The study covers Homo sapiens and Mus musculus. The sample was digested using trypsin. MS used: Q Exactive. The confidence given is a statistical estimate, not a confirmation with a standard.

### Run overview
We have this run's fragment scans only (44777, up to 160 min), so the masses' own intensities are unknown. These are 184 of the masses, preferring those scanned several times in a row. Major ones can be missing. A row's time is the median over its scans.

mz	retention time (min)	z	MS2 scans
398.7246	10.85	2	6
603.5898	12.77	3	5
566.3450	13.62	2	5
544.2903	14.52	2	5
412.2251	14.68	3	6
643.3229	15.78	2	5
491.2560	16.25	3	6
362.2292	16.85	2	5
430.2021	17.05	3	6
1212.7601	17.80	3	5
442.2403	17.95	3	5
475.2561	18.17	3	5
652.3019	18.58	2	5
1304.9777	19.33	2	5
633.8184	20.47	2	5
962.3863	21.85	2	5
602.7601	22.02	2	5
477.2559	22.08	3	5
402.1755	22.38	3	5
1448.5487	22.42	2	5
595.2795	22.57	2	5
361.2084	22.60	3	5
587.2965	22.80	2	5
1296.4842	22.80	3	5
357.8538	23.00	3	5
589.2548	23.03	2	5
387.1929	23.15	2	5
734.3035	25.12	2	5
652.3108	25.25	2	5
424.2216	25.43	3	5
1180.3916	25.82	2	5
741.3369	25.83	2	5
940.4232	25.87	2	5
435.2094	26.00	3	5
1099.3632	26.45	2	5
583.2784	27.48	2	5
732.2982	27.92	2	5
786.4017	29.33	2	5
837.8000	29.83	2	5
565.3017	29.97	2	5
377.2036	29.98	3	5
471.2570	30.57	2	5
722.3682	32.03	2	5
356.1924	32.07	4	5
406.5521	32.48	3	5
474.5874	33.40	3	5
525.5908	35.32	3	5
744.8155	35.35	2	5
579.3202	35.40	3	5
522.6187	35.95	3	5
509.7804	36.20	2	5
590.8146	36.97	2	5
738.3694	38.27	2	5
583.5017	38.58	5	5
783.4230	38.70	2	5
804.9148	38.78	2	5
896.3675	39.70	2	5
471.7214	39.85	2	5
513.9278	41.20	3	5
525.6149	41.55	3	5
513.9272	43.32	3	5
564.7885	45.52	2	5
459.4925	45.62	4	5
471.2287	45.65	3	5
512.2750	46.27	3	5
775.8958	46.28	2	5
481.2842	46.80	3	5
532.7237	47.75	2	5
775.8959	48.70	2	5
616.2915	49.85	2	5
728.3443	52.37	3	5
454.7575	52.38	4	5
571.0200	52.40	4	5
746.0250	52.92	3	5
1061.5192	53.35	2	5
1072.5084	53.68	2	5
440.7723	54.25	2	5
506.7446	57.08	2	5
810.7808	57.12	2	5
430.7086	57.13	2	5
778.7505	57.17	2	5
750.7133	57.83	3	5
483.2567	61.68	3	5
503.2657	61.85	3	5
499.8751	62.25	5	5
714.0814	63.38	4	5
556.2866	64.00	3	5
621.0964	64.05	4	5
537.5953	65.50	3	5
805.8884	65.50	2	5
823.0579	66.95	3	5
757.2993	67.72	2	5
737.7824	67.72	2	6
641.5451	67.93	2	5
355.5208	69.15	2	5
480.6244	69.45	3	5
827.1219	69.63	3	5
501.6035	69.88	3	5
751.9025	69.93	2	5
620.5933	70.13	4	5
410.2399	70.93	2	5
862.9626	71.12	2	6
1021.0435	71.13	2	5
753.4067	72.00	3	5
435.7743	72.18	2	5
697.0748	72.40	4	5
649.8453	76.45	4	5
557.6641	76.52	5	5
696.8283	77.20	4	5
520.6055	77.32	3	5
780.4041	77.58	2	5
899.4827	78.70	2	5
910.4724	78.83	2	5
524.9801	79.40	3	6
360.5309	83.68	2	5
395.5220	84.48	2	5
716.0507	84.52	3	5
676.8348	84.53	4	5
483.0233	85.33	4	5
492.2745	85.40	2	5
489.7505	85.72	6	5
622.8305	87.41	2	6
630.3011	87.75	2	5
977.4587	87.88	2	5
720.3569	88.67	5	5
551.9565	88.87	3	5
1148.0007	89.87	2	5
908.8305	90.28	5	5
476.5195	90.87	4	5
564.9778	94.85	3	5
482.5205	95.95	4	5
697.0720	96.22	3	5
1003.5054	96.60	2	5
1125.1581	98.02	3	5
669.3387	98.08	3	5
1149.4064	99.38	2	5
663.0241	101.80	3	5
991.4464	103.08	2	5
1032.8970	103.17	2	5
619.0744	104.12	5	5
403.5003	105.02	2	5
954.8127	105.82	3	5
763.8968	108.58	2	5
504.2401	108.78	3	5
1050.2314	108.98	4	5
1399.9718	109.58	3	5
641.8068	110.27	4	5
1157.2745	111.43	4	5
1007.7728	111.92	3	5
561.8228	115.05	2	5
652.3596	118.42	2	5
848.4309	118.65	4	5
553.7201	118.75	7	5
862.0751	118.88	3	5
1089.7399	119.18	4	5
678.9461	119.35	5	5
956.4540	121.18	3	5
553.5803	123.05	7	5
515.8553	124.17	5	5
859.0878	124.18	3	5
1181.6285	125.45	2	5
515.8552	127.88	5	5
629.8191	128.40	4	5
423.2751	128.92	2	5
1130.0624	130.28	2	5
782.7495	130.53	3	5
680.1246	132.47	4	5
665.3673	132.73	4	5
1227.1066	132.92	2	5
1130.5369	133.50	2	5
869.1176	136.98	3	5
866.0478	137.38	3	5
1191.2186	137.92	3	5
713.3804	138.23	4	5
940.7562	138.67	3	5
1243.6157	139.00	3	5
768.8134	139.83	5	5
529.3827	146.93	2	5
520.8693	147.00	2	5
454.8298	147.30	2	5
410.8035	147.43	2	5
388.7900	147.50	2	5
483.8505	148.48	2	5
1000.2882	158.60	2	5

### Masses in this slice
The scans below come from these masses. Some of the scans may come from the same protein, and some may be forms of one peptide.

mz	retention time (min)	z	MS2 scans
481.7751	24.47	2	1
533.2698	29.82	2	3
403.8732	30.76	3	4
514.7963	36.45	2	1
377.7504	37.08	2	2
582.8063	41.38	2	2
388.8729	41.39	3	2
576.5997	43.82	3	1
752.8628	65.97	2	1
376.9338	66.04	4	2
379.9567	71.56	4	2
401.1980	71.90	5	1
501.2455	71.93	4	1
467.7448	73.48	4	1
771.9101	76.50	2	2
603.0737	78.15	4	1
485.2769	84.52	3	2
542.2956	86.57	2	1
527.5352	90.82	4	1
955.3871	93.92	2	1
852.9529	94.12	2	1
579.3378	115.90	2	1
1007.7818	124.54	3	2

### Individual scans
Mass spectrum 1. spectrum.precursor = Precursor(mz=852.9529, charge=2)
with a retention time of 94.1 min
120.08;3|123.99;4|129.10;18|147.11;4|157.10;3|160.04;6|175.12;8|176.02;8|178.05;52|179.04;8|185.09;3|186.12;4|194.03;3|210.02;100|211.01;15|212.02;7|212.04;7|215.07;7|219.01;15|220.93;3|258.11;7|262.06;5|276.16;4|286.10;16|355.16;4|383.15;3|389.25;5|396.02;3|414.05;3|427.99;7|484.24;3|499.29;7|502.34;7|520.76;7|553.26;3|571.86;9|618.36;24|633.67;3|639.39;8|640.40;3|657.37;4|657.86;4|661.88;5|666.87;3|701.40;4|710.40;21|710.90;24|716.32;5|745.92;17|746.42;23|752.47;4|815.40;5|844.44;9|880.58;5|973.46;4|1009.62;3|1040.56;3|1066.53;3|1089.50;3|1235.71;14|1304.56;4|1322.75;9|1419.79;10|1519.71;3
Assigned peaks: [(175.12, "y1 +R"), (276.16, "y2 +T"), (389.25, "y3 +I"), (502.34, "y4 +L"), (639.39, "y5 +H"), (752.47, "y6 +L"), (880.58, "y7 +K"), (1009.62, "y8 +E"), (1235.71, "y10 +PE"), (618.36, "y10^2"), (1322.75, "y11 +S"), (661.88, "y11^2"), (1419.79, "y12 +P"), (710.40, "y12^2"), (745.92, "y13^2 +A"), (215.07, "b2 +[Acetyl]-GD"), (286.10, "b3 +A"), (383.15, "b4 +P"), (701.40, "y12-H2O^2"), (258.11, "a3"), (355.16, "a4"), (844.44, "prec-NH3^2"), (484.24, "internal PEEK"), (710.90, "y12^2 iso1"), (746.42, "y13^2 iso1")]
Candidate: [Acetyl]-GDAPSPEEKLHLITR 99%
From: Tyrosine--tRNA ligase, cytoplasmic (YARS1, P54577, Homo sapiens)

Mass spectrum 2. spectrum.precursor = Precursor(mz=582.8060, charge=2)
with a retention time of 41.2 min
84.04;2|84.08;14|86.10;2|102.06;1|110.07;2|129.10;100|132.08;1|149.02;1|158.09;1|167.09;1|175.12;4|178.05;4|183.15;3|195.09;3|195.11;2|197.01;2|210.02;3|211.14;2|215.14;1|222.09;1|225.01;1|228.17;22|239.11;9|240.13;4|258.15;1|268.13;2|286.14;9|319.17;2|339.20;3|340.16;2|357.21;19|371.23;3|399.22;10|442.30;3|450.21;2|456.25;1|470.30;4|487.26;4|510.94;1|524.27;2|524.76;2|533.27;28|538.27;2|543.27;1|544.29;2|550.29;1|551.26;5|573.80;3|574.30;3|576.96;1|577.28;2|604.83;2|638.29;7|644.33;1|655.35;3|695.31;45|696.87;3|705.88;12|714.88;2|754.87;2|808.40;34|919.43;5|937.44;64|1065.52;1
Assigned peaks: [(175.12, "y1 +R"), (319.17, "y3 +SG"), (450.21, "y4 +M"), (551.26, "y5 +T"), (638.29, "y6 +S"), (695.31, "y7 +G"), (808.40, "y8 +I"), (937.44, "y9 +E"), (1065.52, "y10 +K"), (533.27, "y10^2"), (228.17, "b2 +VK"), (357.21, "b3 +E"), (470.30, "b4 +I"), (158.09, "y1-NH3"), (919.43, "y9-H2O"), (524.27, "y10-H2O^2"), (524.76, "y10-NH3^2"), (211.14, "b2-NH3"), (339.20, "b3-H2O"), (442.30, "a4"), (573.80, "prec-H2O^2"), (574.30, "prec-NH3^2"), (240.13, "internal KE-H2O"), (258.15, "internal KE"), (371.23, "internal KEI"), (84.04, "Imm-E-H2O"), (84.08, "Imm-K-NH3"), (86.10, "Imm-L/I"), (102.06, "Imm-E")]
Candidate: VKEIGSTMSGR 99%
From: Histone deacetylase complex subunit SAP18 (SAP18, O00422, Homo sapiens)

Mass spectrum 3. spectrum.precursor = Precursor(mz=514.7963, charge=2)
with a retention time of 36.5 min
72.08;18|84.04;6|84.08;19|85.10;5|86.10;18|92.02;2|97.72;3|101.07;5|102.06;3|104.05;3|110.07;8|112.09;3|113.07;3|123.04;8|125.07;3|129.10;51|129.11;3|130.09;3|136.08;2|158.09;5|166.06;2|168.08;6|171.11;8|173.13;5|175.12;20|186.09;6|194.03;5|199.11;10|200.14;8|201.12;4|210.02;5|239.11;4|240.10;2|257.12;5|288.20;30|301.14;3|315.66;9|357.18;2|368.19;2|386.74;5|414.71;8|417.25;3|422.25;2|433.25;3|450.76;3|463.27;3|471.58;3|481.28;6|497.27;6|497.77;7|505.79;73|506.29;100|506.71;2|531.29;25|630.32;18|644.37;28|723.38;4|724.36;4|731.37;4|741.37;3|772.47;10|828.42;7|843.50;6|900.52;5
Assigned peaks: [(175.12, "y1 +R"), (288.20, "y2 +I"), (417.25, "y3 +E"), (531.29, "y4 +N"), (644.37, "y5 +I"), (772.47, "y6 +K"), (386.74, "y6^2"), (843.50, "y7 +A"), (422.25, "y7^2"), (900.52, "y8 +G"), (450.76, "y8^2"), (186.09, "b2 +QG"), (257.12, "b3 +A"), (168.08, "b2-H2O"), (239.11, "b3-H2O"), (240.10, "b3-NH3"), (368.19, "b4-NH3"), (481.28, "b5-NH3"), (723.38, "b7-H2O"), (724.36, "b7-NH3"), (101.07, "a1"), (158.09, "a2"), (505.79, "prec-H2O^2"), (506.29, "prec-NH3^2"), (200.14, "internal AK"), (84.04, "Imm-E-H2O"), (84.08, "Imm-K-NH3"), (86.10, "Imm-L/I"), (102.06, "Imm-E"), (112.09, "Imm-R-NH3"), (129.11, "Imm-R")]
Candidate: QGAKINEIR 99%
From: Poly(rC)-binding protein 2 (PCBP2, Q15366, Homo sapiens)

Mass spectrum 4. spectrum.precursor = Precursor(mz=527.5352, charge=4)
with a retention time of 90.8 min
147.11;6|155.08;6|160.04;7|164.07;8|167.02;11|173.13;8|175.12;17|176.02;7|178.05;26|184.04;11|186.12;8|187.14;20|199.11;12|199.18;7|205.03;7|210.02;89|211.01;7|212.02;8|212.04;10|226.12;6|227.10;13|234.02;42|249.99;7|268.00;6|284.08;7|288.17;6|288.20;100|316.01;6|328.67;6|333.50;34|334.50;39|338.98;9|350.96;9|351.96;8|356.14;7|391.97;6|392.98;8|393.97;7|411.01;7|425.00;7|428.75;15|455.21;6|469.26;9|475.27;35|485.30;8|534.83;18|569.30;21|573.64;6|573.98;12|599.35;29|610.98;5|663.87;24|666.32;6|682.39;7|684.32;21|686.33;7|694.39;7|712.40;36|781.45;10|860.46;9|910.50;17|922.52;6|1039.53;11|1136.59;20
Assigned peaks: [(175.12, "y1 +R"), (288.20, "y2 +I"), (428.75, "y7^2"), (485.30, "y8^2 +I"), (534.83, "y9^2 +V"), (599.35, "y10^2 +E"), (663.87, "y11^2 +E"), (712.40, "y12^2 +P"), (475.27, "y12^3"), (155.08, "b2 +GP"), (226.12, "b3 +A"), (684.32, "b7"), (666.32, "b7-H2O"), (356.14, "internal EPE"), (455.21, "internal PEEV"), (569.30, "internal PSRLD"), (682.39, "internal PSRLDI")]
Candidate: GPAKNSEPEEVIPSRLDIR 99%
From: Tyrosine--tRNA ligase, cytoplasmic (YARS1, P54577, Homo sapiens)

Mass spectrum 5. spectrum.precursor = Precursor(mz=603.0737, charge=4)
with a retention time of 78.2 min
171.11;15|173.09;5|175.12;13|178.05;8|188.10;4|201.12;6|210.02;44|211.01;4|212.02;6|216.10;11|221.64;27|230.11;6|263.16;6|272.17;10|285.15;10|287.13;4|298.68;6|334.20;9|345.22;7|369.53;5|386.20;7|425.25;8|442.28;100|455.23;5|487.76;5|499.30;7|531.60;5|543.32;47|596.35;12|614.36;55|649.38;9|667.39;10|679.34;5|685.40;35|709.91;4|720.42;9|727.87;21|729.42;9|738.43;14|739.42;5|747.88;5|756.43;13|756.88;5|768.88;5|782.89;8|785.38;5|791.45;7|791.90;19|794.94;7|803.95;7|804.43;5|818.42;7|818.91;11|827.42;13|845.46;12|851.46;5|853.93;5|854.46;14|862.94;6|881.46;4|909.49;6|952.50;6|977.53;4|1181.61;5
Assigned peaks: [(175.12, "y1 +R"), (345.22, "y3 +AV"), (442.28, "y4 +P"), (221.64, "y4^2"), (543.32, "y5 +T"), (272.17, "y5^2"), (614.36, "y6 +A"), (685.40, "y7 +A"), (756.43, "y8 +A"), (709.91, "y15^2"), (738.43, "y16^2 +G"), (803.95, "y17^2 +M"), (171.11, "b2 +VA"), (285.15, "b3 +N"), (386.20, "b4 +T"), (791.90, "b16^2"), (827.42, "b17^2 +A"), (862.94, "b18^2 +A"), (425.25, "y4-NH3"), (263.16, "y5-H2O^2"), (596.35, "y6-H2O"), (298.68, "y6-H2O^2"), (334.20, "y7-H2O^2"), (729.42, "y16-H2O^2"), (794.94, "y17-H2O^2"), (845.46, "y18-H2O^2"), (909.49, "y19-H2O^2"), (455.23, "b5-H2O"), (785.38, "b8-H2O"), (782.89, "b16-H2O^2"), (818.42, "b17-H2O^2"), (818.91, "b17-NH3^2"), (853.93, "b18-H2O^2"), (173.09, "internal AT"), (188.10, "internal NT-CO"), (216.10, "internal NT"), (230.11, "internal TQ"), (287.13, "internal ANT")]
Candidate: VANTSTQTMGPR[Dimethyl]PAAAAAAATPAVR 80% or another sequence or form 20%
From: Polyadenylate-binding protein 1 (PABPC1, P11940, Homo sapiens), if the peptide is right

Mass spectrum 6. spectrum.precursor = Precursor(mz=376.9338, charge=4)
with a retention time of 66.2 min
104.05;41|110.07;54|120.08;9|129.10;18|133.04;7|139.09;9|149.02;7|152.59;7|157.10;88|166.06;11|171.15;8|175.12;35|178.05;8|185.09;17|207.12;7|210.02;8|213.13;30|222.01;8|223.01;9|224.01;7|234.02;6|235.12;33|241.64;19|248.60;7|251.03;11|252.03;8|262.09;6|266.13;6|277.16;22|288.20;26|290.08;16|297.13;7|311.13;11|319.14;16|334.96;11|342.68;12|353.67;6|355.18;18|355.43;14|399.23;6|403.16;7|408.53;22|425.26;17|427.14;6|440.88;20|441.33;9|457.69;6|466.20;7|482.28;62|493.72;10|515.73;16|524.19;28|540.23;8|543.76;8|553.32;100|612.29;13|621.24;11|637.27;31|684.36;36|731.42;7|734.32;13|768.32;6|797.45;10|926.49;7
Assigned peaks: [(175.12, "y1 +R"), (288.20, "y2 +L"), (425.26, "y3 +H"), (213.13, "y3^2"), (482.28, "y4 +G"), (241.64, "y4^2"), (553.32, "y5 +A"), (277.16, "y5^2"), (684.36, "y6 +M"), (342.68, "y6^2"), (797.45, "y7 +L"), (399.23, "y7^2"), (926.49, "y8 +E"), (543.76, "y9^2 +C[Carbamidomethyl]"), (612.29, "y10^2 +H"), (408.53, "y10^3"), (440.88, "y11^3 +P"), (355.18, "y12^4 +P"), (185.09, "b2 +SP"), (157.10, "a2"), (207.12, "internal PH-CO"), (235.12, "internal PH"), (262.09, "internal C[Carbamidomethyl]E-CO"), (266.13, "internal AGH"), (290.08, "internal C[Carbamidomethyl]E"), (403.16, "internal C[Carbamidomethyl]EL"), (427.14, "internal HC[Carbamidomethyl]E"), (524.19, "internal PHC[Carbamidomethyl]E"), (540.23, "internal HC[Carbamidomethyl]EL"), (621.24, "internal PPHC[Carbamidomethyl]E"), (637.27, "internal PHC[Carbamidomethyl]EL"), (734.32, "internal PPHC[Carbamidomethyl]EL"), (768.32, "internal PHC[Carbamidomethyl]ELM"), (104.05, "Imm-M"), (110.07, "Imm-H"), (133.04, "Imm-C(cam)"), (355.43, "y12^4 iso1")]
Candidate: SPPHC[Carbamidomethyl]ELMAGHLR 99%
From: Calcium homeostasis endoplasmic reticulum protein (CHERP, Q8IWX8, Homo sapiens)

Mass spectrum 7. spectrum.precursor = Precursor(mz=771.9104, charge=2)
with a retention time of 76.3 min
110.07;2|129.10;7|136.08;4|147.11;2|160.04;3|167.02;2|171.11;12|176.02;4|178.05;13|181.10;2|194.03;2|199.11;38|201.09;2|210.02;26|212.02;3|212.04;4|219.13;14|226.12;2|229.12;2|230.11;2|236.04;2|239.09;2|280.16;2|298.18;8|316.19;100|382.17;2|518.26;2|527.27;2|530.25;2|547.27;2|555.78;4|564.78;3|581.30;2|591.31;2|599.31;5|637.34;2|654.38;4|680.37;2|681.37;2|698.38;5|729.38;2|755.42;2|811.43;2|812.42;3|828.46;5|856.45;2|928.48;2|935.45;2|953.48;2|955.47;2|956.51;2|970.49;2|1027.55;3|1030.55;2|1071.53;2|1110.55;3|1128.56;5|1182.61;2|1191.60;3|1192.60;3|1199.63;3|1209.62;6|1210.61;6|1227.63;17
Assigned peaks: [(219.13, "y2 +TV"), (316.19, "y3 +P"), (201.09, "b2 +EA"), (599.31, "b6"), (698.38, "b7 +V"), (812.42, "b8 +N"), (970.49, "b10 +SA"), (1071.53, "b11 +T"), (1128.56, "b12 +G"), (564.78, "b12^2"), (1227.63, "b13 +V"), (298.18, "y3-H2O"), (382.17, "b4-H2O"), (581.30, "b6-H2O"), (680.37, "b7-H2O"), (953.48, "b10-NH3"), (527.27, "b11-H2O^2"), (1110.55, "b12-H2O"), (555.78, "b12-H2O^2"), (1209.62, "b13-H2O"), (1210.61, "b13-NH3"), (1199.63, "a13"), (171.11, "internal AV"), (181.10, "internal PT-H2O"), (199.11, "internal PT"), (230.11, "internal ATG")]
Candidate: EAAQKAVNSATGVPTV 99%
From: Polyadenylate-binding protein 1 (PABPC1, P11940, Homo sapiens)

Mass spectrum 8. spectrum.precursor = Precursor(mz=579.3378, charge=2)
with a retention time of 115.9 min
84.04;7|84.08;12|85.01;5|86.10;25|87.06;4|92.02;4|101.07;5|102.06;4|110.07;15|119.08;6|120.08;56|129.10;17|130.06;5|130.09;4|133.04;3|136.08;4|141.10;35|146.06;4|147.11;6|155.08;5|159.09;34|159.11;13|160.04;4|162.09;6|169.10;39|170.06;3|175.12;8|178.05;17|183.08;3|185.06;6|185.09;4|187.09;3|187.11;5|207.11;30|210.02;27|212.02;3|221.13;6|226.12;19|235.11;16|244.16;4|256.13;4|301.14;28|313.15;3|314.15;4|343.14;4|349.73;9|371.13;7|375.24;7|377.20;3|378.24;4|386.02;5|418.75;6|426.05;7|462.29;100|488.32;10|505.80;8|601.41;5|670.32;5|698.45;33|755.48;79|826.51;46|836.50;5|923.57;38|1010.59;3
Assigned peaks: [(175.12, "y1 +R"), (375.24, "y3 +SI"), (488.32, "y4 +L"), (601.41, "y5 +I"), (698.45, "y6 +P"), (349.73, "y6^2"), (755.48, "y7 +G"), (378.24, "y7^2"), (826.51, "y8 +A"), (923.57, "y9 +P"), (462.29, "y9^2"), (1010.59, "y10 +S"), (505.80, "y10^2"), (235.11, "b2 +FS"), (314.15, "b3-H2O"), (207.11, "a2"), (141.10, "internal PA-CO"), (155.08, "internal GP"), (169.10, "internal PA"), (185.09, "internal SP"), (226.12, "internal PAG"), (256.13, "internal SPA"), (313.15, "internal SPAG"), (86.10, "Imm-L/I"), (120.08, "Imm-F")]
Candidate: FSPAGPILSIR 99%
From: Polyadenylate-binding protein 1 (PABPC1, P11940, Homo sapiens) (or a close relative)

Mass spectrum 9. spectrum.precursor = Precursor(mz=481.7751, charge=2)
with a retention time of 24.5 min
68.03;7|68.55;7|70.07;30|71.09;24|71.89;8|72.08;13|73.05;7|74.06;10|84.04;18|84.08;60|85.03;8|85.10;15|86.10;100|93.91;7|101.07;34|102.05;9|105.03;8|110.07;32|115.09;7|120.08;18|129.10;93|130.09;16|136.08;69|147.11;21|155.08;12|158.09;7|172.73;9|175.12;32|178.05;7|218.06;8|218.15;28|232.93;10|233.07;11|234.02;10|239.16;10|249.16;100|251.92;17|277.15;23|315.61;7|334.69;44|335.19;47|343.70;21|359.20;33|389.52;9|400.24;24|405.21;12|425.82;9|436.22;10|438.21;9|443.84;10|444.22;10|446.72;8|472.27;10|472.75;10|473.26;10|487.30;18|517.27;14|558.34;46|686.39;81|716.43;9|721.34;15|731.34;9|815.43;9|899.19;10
Assigned peaks: [(175.12, "y1 +R"), (359.20, "y3 +PS"), (487.30, "y4 +K"), (558.34, "y5 +A"), (686.39, "y6 +Q"), (343.70, "y6^2"), (400.24, "y7^2 +I"), (277.15, "b2 +YI"), (405.21, "b3 +Q"), (158.09, "y1-NH3"), (334.69, "y6-H2O^2"), (335.19, "y6-NH3^2"), (249.16, "a2"), (473.26, "prec-NH3^2"), (70.07, "Imm-P"), (84.04, "Imm-Q-NH3"), (84.08, "Imm-K-NH3"), (86.10, "Imm-L/I"), (101.07, "Imm-Q"), (136.08, "Imm-Y")]
Candidate: YIQAKPSR 99%
From: DNA topoisomerase 3-beta-1 (TOP3B, O95985, Homo sapiens)

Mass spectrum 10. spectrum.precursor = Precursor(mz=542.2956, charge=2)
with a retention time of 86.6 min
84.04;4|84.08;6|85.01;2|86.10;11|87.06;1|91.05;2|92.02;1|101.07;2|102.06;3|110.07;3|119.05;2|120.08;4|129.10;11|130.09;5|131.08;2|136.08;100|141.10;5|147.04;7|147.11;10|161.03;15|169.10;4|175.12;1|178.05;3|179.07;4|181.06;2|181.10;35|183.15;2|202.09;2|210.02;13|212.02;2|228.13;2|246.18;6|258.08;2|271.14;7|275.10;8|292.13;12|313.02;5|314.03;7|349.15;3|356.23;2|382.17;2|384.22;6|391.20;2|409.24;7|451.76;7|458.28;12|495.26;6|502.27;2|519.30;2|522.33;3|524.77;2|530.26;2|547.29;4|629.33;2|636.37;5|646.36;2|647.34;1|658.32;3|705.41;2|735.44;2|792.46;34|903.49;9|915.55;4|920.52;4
Assigned peaks: [(147.11, "y1 +K"), (246.18, "y2 +V"), (409.24, "y3 +Y"), (522.33, "y4 +L"), (636.37, "y5 +N"), (735.44, "y6 +V"), (792.46, "y7 +G"), (920.52, "y8 +Q"), (292.13, "b2 +YQ"), (349.15, "b3 +G"), (129.10, "y1-H2O"), (130.09, "y1-NH3"), (903.49, "y8-NH3"), (275.10, "b2-NH3"), (658.32, "b6-NH3"), (228.13, "internal NL"), (271.14, "internal GVN"), (384.22, "internal GVNL"), (391.20, "internal NLY"), (84.04, "Imm-Q-NH3"), (84.08, "Imm-K-NH3"), (86.10, "Imm-L/I"), (87.06, "Imm-N"), (101.07, "Imm-Q"), (136.08, "Imm-Y")]
Candidate: YQGVNLYVK 99%
From: Polyadenylate-binding protein 1 (PABPC1, P11940, Homo sapiens) (or a close relative)

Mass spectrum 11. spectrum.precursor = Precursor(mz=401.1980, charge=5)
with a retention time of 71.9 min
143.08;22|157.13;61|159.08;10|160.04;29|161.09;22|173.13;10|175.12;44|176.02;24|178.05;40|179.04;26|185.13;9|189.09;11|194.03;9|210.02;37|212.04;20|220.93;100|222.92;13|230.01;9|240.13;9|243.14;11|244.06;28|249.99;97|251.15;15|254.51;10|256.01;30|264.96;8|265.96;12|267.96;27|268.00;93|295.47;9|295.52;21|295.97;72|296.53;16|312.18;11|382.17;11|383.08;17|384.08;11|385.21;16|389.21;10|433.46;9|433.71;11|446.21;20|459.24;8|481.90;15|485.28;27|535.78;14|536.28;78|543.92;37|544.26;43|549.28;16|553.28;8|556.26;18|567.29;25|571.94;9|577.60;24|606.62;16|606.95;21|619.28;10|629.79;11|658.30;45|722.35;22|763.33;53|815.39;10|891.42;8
Assigned peaks: [(175.12, "y1 +R"), (312.18, "y2 +H"), (459.24, "y3 +F"), (619.28, "y4 +C[Carbamidomethyl]"), (763.33, "y6 +GS"), (382.17, "y6^2"), (891.42, "y7 +K"), (446.21, "y7^2"), (556.26, "y9^2 +GY"), (629.79, "y10^2 +F"), (658.30, "y11^2 +G"), (722.35, "y12^2 +K"), (481.90, "y12^3"), (815.39, "y14^2 +GE"), (543.92, "y14^3"), (577.60, "y15^3 +T"), (606.62, "y16^3 +S"), (185.13, "b2 +AL"), (157.13, "a2"), (544.26, "y14^3 iso1"), (606.95, "y16^3 iso1")]
Candidate: ALSTGEKGFGYKGSC[Carbamidomethyl]FHR 99%
From: Peptidyl-prolyl cis-trans isomerase A (PPIA, P62937, Homo sapiens)

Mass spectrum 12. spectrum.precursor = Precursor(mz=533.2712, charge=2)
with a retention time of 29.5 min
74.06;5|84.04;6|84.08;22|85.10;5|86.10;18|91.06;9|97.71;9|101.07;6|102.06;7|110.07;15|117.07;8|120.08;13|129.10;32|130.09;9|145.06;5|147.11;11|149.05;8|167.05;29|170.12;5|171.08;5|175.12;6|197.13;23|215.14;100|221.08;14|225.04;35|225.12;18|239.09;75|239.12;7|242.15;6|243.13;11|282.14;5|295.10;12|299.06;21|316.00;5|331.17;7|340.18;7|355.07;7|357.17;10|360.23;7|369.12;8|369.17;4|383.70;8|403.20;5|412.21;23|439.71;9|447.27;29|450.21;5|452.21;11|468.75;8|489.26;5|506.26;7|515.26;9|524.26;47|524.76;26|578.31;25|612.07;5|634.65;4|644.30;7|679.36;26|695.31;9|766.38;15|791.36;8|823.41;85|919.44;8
Assigned peaks: [(147.11, "y1 +K"), (360.23, "y3 +GR"), (447.27, "y4 +S"), (578.31, "y5 +M"), (679.36, "y6 +T"), (340.18, "y6^2"), (766.38, "y7 +S"), (383.70, "y7^2"), (823.41, "y8 +G"), (412.21, "y8^2"), (468.75, "y9^2 +I"), (243.13, "b2 +EI"), (919.44, "b9"), (129.10, "y1-H2O"), (130.09, "y1-NH3"), (331.17, "y6-H2O^2"), (403.20, "y8-H2O^2"), (225.12, "b2-H2O"), (282.14, "b3-H2O"), (369.17, "b4-H2O"), (102.06, "a1"), (215.14, "a2"), (524.26, "prec-H2O^2"), (524.76, "prec-NH3^2"), (117.07, "internal GS-CO"), (145.06, "internal GS"), (74.06, "Imm-T"), (84.04, "Imm-E-H2O"), (84.08, "Imm-K-NH3"), (86.10, "Imm-L/I")]
Candidate: EIGSTMSGRK 99%
From: Histone deacetylase complex subunit SAP18 (SAP18, O00422, Homo sapiens)

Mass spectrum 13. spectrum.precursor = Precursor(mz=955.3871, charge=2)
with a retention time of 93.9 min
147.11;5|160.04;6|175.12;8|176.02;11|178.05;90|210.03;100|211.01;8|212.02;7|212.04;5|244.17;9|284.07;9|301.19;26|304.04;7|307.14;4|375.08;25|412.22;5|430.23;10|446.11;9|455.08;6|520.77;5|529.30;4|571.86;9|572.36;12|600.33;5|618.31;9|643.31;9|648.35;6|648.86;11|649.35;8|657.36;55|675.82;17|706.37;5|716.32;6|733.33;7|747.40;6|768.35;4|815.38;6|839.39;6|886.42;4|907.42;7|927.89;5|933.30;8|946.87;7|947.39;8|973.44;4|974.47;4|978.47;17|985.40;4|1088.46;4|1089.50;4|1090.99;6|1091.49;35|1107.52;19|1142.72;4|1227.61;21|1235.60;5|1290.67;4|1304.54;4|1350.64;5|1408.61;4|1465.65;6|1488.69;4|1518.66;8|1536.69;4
Assigned peaks: no ion series assigned
Candidate: not identified

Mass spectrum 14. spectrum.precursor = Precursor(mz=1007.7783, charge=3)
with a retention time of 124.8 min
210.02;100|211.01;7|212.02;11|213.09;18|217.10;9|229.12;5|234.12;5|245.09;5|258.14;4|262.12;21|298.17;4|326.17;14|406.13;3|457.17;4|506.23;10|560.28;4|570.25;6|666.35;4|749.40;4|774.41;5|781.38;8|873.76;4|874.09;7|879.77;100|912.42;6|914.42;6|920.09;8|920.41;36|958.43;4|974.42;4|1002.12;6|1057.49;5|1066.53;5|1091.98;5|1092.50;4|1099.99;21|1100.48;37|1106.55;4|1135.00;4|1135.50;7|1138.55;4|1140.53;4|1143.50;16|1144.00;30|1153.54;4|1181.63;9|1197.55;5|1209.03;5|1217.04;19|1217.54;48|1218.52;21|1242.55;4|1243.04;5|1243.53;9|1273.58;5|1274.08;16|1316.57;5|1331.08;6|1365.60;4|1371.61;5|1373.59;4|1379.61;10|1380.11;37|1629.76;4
Assigned peaks: [(506.23, "y9^2"), (1144.00, "y20^2"), (1217.54, "y21^2 +F"), (1274.08, "y22^2 +I"), (1135.00, "y20-H2O^2"), (1380.11, "y24-H2O^2"), (457.17, "b4-NH3"), (570.25, "b5-NH3"), (1135.50, "b19-H2O^2"), (1209.03, "b20-H2O^2"), (1316.57, "b23-H2O^2")]
Candidate: WGQ[Deamidated]TIFKSGDSWEELEDYDFGASHSK at M+1 30% or another sequence or form 70%
From: Serine/threonine-protein kinase MAK (MAK, P20794, Homo sapiens), if the peptide is right

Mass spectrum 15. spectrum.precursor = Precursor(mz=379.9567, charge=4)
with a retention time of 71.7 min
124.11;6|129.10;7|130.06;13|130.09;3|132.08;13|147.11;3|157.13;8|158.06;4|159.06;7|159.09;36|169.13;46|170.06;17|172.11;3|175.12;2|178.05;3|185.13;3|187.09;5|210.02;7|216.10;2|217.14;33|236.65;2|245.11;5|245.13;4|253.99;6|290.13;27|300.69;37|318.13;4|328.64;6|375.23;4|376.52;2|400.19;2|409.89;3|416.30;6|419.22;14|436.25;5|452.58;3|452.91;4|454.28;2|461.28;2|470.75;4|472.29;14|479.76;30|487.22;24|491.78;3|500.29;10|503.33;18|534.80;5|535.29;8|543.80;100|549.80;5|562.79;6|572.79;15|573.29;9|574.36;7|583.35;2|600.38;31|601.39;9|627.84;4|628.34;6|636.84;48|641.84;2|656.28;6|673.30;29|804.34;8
Assigned peaks: [(147.11, "y1 +K"), (416.30, "y3 +LR"), (503.33, "y4 +S"), (600.38, "y5 +P"), (300.69, "y5^2"), (500.29, "y8^2 +QRD"), (543.80, "y9^2 +S"), (636.84, "y10^2 +W"), (245.13, "b2 +IM"), (129.10, "y1-H2O"), (130.09, "y1-NH3"), (583.35, "y5-NH3"), (491.78, "y8-NH3^2"), (534.80, "y9-H2O^2"), (535.29, "y9-NH3^2"), (627.84, "y10-H2O^2"), (217.14, "a2"), (216.10, "internal SQ"), (290.13, "internal MW-CO"), (318.13, "internal MW"), (400.19, "internal QRD"), (454.28, "internal PSLR"), (487.22, "internal SQRD"), (159.09, "Imm-W")]
Candidate: IMWSQRDPSLRK 99%
From: Polyadenylate-binding protein 1 (PABPC1, P11940, Homo sapiens) (or a close relative)

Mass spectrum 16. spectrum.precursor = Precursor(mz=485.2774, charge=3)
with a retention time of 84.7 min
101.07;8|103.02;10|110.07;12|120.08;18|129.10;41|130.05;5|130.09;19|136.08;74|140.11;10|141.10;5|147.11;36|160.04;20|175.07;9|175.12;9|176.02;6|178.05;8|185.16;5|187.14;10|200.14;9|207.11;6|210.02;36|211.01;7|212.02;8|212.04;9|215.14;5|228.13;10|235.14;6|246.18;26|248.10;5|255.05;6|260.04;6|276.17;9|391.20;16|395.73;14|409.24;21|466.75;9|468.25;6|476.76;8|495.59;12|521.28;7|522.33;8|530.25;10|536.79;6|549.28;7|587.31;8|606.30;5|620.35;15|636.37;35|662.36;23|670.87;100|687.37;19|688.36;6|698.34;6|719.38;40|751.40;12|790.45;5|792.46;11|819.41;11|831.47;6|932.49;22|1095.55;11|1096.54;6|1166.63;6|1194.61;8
Compared with scan 10, the neutral mass is about 370.23 Da heavier. The peaks in common include scan 10's y1, y2, y3, y4, y5 and y7. Shifted by that mass: scan 10's b2 to 662.36 (b5 here), b3 to 719.38 (b6 here).
Assigned peaks: [(147.11, "y1 +K"), (246.18, "y2 +V"), (409.24, "y3 +Y"), (522.33, "y4 +L"), (636.37, "y5 +N"), (792.46, "y7 +GV"), (620.35, "y10^2 +RYQ"), (670.87, "y11^2 +T"), (215.14, "b2 +IT"), (662.36, "b5 +RYQ"), (719.38, "b6 +G"), (932.49, "b8 +VN"), (466.75, "b8^2"), (129.10, "y1-H2O"), (130.09, "y1-NH3"), (187.14, "a2"), (200.14, "internal NL-CO"), (228.13, "internal NL"), (391.20, "internal NLY"), (549.28, "internal TRYQ"), (101.07, "Imm-Q"), (136.08, "Imm-Y")]
Candidate: ITRYQGVNLYVK 99%
From: Polyadenylate-binding protein 1 (PABPC1, P11940, Homo sapiens)

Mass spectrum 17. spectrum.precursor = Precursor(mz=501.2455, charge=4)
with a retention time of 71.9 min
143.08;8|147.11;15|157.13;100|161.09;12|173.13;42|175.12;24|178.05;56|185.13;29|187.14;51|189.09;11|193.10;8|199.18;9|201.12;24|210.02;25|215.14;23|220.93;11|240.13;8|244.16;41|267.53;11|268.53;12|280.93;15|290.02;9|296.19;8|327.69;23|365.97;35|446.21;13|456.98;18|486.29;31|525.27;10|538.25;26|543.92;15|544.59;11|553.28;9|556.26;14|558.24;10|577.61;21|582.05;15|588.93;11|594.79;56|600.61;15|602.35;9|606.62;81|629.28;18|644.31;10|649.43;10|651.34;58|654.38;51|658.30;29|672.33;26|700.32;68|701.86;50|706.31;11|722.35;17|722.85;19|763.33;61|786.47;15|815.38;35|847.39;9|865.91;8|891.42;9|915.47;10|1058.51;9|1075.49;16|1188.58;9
Same neutral mass as scan 11, in a different charge state and at about the same time. Recurring here: that scan's y7^2, y9^2, y11^2, y12^2, y14^2, y14^3, y15^3 and y16^3.
Assigned peaks: [(175.12, "y1 +R"), (706.31, "y5"), (763.33, "y6 +G"), (891.42, "y7 +K"), (446.21, "y7^2"), (556.26, "y9^2 +GY"), (658.30, "y11^2 +GF"), (722.35, "y12^2 +K"), (815.38, "y14^2 +GE"), (543.92, "y14^3"), (865.91, "y15^2 +T"), (577.61, "y15^3"), (606.62, "y16^3 +S"), (644.31, "y17^3 +L"), (185.13, "b2 +AL"), (157.13, "a2"), (244.16, "a3"), (722.85, "y12^2 iso1")]
Candidate: ALSTGEKGFGYKGSC[Carbamidomethyl]FHR 99%
From: Peptidyl-prolyl cis-trans isomerase A (PPIA, P62937, Homo sapiens)

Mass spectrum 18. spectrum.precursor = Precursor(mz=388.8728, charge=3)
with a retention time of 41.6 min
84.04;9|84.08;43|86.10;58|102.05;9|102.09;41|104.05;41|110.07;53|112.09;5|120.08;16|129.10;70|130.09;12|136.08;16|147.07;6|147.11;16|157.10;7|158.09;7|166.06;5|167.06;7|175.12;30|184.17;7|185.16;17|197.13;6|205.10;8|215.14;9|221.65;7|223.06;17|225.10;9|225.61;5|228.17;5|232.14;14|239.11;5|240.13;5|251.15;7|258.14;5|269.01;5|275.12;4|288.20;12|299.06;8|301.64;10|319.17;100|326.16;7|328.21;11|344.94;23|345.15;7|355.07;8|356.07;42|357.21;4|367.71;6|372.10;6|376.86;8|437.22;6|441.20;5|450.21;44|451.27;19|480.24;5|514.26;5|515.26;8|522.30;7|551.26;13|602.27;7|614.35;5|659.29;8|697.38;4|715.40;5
The same neutral mass as scan 2, in a different charge state and at about the same time. Recurring here: that scan's b2, b3, y1, y3, y4 and y5.
Assigned peaks: [(175.12, "y1 +R"), (232.14, "y2 +G"), (319.17, "y3 +S"), (450.21, "y4 +M"), (225.61, "y4^2"), (551.26, "y5 +T"), (228.17, "b2 +VK"), (357.21, "b3 +E"), (614.35, "b6 +IGS"), (715.40, "b7 +T"), (158.09, "y1-NH3"), (697.38, "b7-H2O"), (240.13, "internal IGS-H2O"), (258.14, "internal IGS"), (84.04, "Imm-E-H2O"), (84.08, "Imm-K-NH3"), (86.10, "Imm-L/I"), (102.05, "Imm-E"), (104.05, "Imm-M"), (112.09, "Imm-R-NH3")]
Candidate: VKEIGSTMSGR 99%
From: Histone deacetylase complex subunit SAP18 (SAP18, O00422, Homo sapiens)

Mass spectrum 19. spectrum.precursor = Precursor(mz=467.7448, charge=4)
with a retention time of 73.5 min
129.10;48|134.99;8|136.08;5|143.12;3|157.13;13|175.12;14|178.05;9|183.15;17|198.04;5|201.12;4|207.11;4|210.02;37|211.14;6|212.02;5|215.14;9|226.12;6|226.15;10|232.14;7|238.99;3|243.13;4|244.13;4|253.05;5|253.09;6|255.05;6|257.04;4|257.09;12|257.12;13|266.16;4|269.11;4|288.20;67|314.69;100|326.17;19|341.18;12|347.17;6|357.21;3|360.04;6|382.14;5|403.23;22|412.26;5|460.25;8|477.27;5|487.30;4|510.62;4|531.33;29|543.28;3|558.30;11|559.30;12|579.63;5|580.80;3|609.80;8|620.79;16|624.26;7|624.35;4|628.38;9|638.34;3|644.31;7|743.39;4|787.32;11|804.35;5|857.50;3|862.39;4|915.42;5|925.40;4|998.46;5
Assigned peaks: [(175.12, "y1 +R"), (288.20, "y2 +I"), (403.23, "y3 +D"), (531.33, "y4 +K"), (266.16, "y4^2"), (628.38, "y5 +P"), (314.69, "y5^2"), (743.39, "y6 +D"), (477.27, "y8^2 +PL"), (243.13, "b2 +LE"), (624.26, "b5 +DHE"), (787.32, "b6 +Y"), (915.42, "b7 +K"), (620.79, "b10^2 +PLD"), (215.14, "a2"), (183.15, "internal PL-CO"), (211.14, "internal PL"), (226.15, "internal KP"), (244.13, "internal KD"), (253.09, "internal DH"), (326.17, "internal PLD"), (341.18, "internal DPK"), (357.21, "internal KDI"), (382.14, "internal EDH"), (136.08, "Imm-Y")]
Candidate: LEDHEYKPLDPKDIR 99%
From: Calcium homeostasis endoplasmic reticulum protein (CHERP, Q8IWX8, Homo sapiens)

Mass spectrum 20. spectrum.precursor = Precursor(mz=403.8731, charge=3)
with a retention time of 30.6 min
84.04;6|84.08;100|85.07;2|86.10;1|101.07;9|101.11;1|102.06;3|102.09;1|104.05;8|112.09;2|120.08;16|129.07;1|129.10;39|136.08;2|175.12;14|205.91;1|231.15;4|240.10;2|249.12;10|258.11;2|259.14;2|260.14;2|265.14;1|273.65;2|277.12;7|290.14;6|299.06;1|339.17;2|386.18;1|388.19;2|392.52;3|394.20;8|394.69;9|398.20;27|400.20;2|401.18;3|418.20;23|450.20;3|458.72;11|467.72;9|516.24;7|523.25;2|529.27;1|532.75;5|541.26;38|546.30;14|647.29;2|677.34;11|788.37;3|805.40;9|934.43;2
Assigned peaks: [(175.12, "y1 +R"), (290.14, "y2 +D"), (418.20, "y3 +Q"), (546.30, "y4 +K"), (273.65, "y4^2"), (677.34, "y5 +M"), (339.17, "y5^2"), (805.40, "y6 +Q"), (934.43, "y7 +E"), (467.72, "y7^2"), (541.26, "y8^2 +F"), (400.20, "y3-H2O"), (401.18, "y3-NH3"), (529.27, "y4-NH3"), (265.14, "y4-NH3^2"), (788.37, "y6-NH3"), (394.20, "y6-H2O^2"), (394.69, "y6-NH3^2"), (458.72, "y7-H2O^2"), (532.75, "y8-NH3^2"), (259.14, "b2-NH3"), (388.19, "b3-NH3"), (516.24, "b4-NH3"), (647.29, "b5-NH3"), (101.11, "a1"), (398.20, "prec-NH3^3"), (240.10, "internal EQ-H2O"), (249.12, "internal FE-CO"), (258.11, "internal EQ"), (260.14, "internal MK"), (277.12, "internal FE"), (84.04, "Imm-E-H2O"), (84.08, "Imm-K-NH3"), (101.07, "Imm-Q"), (102.06, "Imm-E"), (104.05, "Imm-M"), (112.09, "Imm-R-NH3"), (120.08, "Imm-F")]
Candidate: KFEQMKQDR 99%
From: Polyadenylate-binding protein 1 (PABPC1, P11940, Homo sapiens)

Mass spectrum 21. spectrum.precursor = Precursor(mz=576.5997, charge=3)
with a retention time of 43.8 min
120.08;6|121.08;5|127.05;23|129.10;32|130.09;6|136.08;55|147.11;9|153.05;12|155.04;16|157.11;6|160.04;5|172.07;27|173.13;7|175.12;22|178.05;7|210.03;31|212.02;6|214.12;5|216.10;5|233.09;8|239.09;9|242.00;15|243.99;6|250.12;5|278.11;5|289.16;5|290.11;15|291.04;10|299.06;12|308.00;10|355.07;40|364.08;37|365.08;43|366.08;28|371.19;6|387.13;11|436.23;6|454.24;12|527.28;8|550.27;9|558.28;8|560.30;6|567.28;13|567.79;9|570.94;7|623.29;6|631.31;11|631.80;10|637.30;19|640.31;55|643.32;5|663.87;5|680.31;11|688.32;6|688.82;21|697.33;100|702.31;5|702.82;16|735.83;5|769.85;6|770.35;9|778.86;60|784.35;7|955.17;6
Assigned peaks: [(175.12, "y1 +R"), (289.16, "y2 +N"), (436.23, "y3 +F"), (550.27, "y4 +N"), (637.30, "y5 +S"), (640.31, "y11^2"), (697.33, "y12^2 +N"), (778.86, "y13^2 +Y"), (172.07, "b2 +GN"), (157.11, "y1-H2O"), (567.28, "y10-NH3^2"), (631.31, "y11-H2O^2"), (631.80, "y11-NH3^2"), (688.32, "y12-H2O^2"), (688.82, "y12-NH3^2"), (769.85, "y13-H2O^2"), (770.35, "y13-NH3^2"), (155.04, "b2-NH3"), (216.10, "internal QS"), (250.12, "internal NY-CO"), (278.11, "internal NY"), (120.08, "Imm-F"), (136.08, "Imm-Y")]
Candidate: GNYNESR[Dimethyl]GGQSNFNR 80% or another sequence or form 20%
From: Protein virilizer homolog (VIRMA, Q69YN4, Homo sapiens), if the peptide is right

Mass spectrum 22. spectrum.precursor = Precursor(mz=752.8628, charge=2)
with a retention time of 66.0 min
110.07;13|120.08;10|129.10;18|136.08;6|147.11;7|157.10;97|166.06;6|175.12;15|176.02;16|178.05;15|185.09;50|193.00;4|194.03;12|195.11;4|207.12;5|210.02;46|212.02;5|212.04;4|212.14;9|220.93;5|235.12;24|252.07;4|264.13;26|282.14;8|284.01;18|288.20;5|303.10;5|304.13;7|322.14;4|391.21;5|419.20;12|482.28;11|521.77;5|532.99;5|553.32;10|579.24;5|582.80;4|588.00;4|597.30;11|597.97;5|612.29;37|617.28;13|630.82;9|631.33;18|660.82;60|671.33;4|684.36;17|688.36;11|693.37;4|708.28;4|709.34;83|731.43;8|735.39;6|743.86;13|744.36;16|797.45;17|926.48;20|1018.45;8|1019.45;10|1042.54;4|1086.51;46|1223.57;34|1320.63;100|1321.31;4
Same neutral mass as scan 6, in a different charge state and at about the same time. Shared peaks include scan 6's y1, y2, y4, y5, y6, y7, y8 and y10^2.
Assigned peaks: [(175.12, "y1 +R"), (288.20, "y2 +L"), (482.28, "y4 +GH"), (553.32, "y5 +A"), (684.36, "y6 +M"), (797.45, "y7 +L"), (926.48, "y8 +E"), (1086.51, "y9 +C[Carbamidomethyl]"), (1223.57, "y10 +H"), (612.29, "y10^2"), (1320.63, "y11 +P"), (660.82, "y11^2"), (709.34, "y12^2 +P"), (185.09, "b2 +SP"), (282.14, "b3 +P"), (419.20, "b4 +H"), (579.24, "b5 +C[Carbamidomethyl]"), (708.28, "b6 +E"), (264.13, "b3-H2O"), (157.10, "a2"), (391.21, "a4"), (195.11, "internal PP"), (207.12, "internal PH-CO"), (235.12, "internal PH"), (110.07, "Imm-H")]
Candidate: SPPHC[Carbamidomethyl]ELMAGHLR 99%
From: Calcium homeostasis endoplasmic reticulum protein (CHERP, Q8IWX8, Homo sapiens)

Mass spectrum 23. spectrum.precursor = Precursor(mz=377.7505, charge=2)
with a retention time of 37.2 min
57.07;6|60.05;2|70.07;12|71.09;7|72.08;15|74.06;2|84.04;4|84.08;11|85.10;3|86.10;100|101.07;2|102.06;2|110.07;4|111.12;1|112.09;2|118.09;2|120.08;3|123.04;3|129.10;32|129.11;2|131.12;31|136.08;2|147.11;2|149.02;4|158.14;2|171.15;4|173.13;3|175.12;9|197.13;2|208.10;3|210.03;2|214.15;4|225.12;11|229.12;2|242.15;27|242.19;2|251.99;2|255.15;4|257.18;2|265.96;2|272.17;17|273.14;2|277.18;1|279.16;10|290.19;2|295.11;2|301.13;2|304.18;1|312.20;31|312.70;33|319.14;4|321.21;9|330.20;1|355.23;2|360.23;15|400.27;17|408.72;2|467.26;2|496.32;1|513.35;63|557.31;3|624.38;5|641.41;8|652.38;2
Assigned peaks: [(175.12, "y1 +R"), (400.27, "y3 +PK"), (513.35, "y4 +I"), (257.18, "y4^2"), (641.41, "y6 +GA"), (321.21, "y6^2"), (242.15, "b3 +LGA"), (355.23, "b4 +I"), (496.32, "y4-NH3"), (624.38, "y6-NH3"), (312.70, "y6-NH3^2"), (214.15, "a3"), (70.07, "Imm-P"), (84.08, "Imm-K-NH3"), (86.10, "Imm-L/I"), (112.09, "Imm-R-NH3"), (129.11, "Imm-R")]
Candidate: LGAIPKR 40% or another sequence or form 60%
From: Sacsin (Sacs, Q9JLC8, Mus musculus), if the peptide is right

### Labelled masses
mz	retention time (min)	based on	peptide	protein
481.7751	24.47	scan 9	YIQAKPSR	TOP3B
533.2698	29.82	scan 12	EIGSTMSGRK	SAP18
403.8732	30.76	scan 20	KFEQMKQDR	PABPC1
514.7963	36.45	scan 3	QGAKINEIR	PCBP2
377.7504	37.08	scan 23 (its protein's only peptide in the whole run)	LGAIPKR (only a guess)	Sacs, if the peptide is right (rests on one peptide)
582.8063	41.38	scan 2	VKEIGSTMSGR	SAP18
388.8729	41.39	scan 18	VKEIGSTMSGR	SAP18
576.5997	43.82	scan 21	GNYNESR[Dimethyl]GGQSNFNR (uncertain)	VIRMA, if the peptide is right
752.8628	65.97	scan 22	SPPHC[Carbamidomethyl]ELMAGHLR	CHERP
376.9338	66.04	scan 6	SPPHC[Carbamidomethyl]ELMAGHLR	CHERP
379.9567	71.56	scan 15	IMWSQRDPSLRK	PABPC1 (or a close relative)
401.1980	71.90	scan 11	ALSTGEKGFGYKGSC[Carbamidomethyl]FHR	PPIA
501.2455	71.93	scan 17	ALSTGEKGFGYKGSC[Carbamidomethyl]FHR	PPIA
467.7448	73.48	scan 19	LEDHEYKPLDPKDIR	CHERP
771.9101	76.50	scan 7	EAAQKAVNSATGVPTV	PABPC1
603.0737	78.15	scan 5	VANTSTQTMGPR[Dimethyl]PAAAAAAATPAVR (uncertain)	PABPC1, if the peptide is right
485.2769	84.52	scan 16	ITRYQGVNLYVK	PABPC1
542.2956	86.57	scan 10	YQGVNLYVK	PABPC1 (or a close relative)
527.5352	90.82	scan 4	GPAKNSEPEEVIPSRLDIR	YARS1
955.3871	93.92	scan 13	unlabelled	-
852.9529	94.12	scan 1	[Acetyl]-GDAPSPEEKLHLITR	YARS1
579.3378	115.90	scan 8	FSPAGPILSIR	PABPC1 (or a close relative)
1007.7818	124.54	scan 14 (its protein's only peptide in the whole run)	WGQ[Deamidated]TIFKSGDSWEELEDYDFGASHSK at M+1 (only a guess)	MAK, if the peptide is right (rests on one peptide)

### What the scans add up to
- Scans 1 and 4: 2 peptides of Tyrosine--tRNA ligase, cytoplasmic (YARS1, P54577, Homo sapiens). These scans cover residues 2-16 and 353-371 of its 528 residues.
- Scans 2, 12 and 18: 2 peptides of Histone deacetylase complex subunit SAP18 (SAP18, O00422, Homo sapiens). These scans cover residues 103-114 of its 153 residues.
- Scans 6, 19 and 22: 2 peptides of Calcium homeostasis endoplasmic reticulum protein (CHERP, Q8IWX8, Homo sapiens). These scans cover residues 186-198 and 661-675 of its 916 residues.
- Scans 7, 8, 10, 15, 16 and 20: 6 peptides of Polyadenylate-binding protein 1 (PABPC1, P11940, Homo sapiens). These scans cover residues 31-41, 84-95, 279-299 and 621-636 of its 636 residues. 3 of the peptides could also come from a close relative. Scan 5 may belong here too.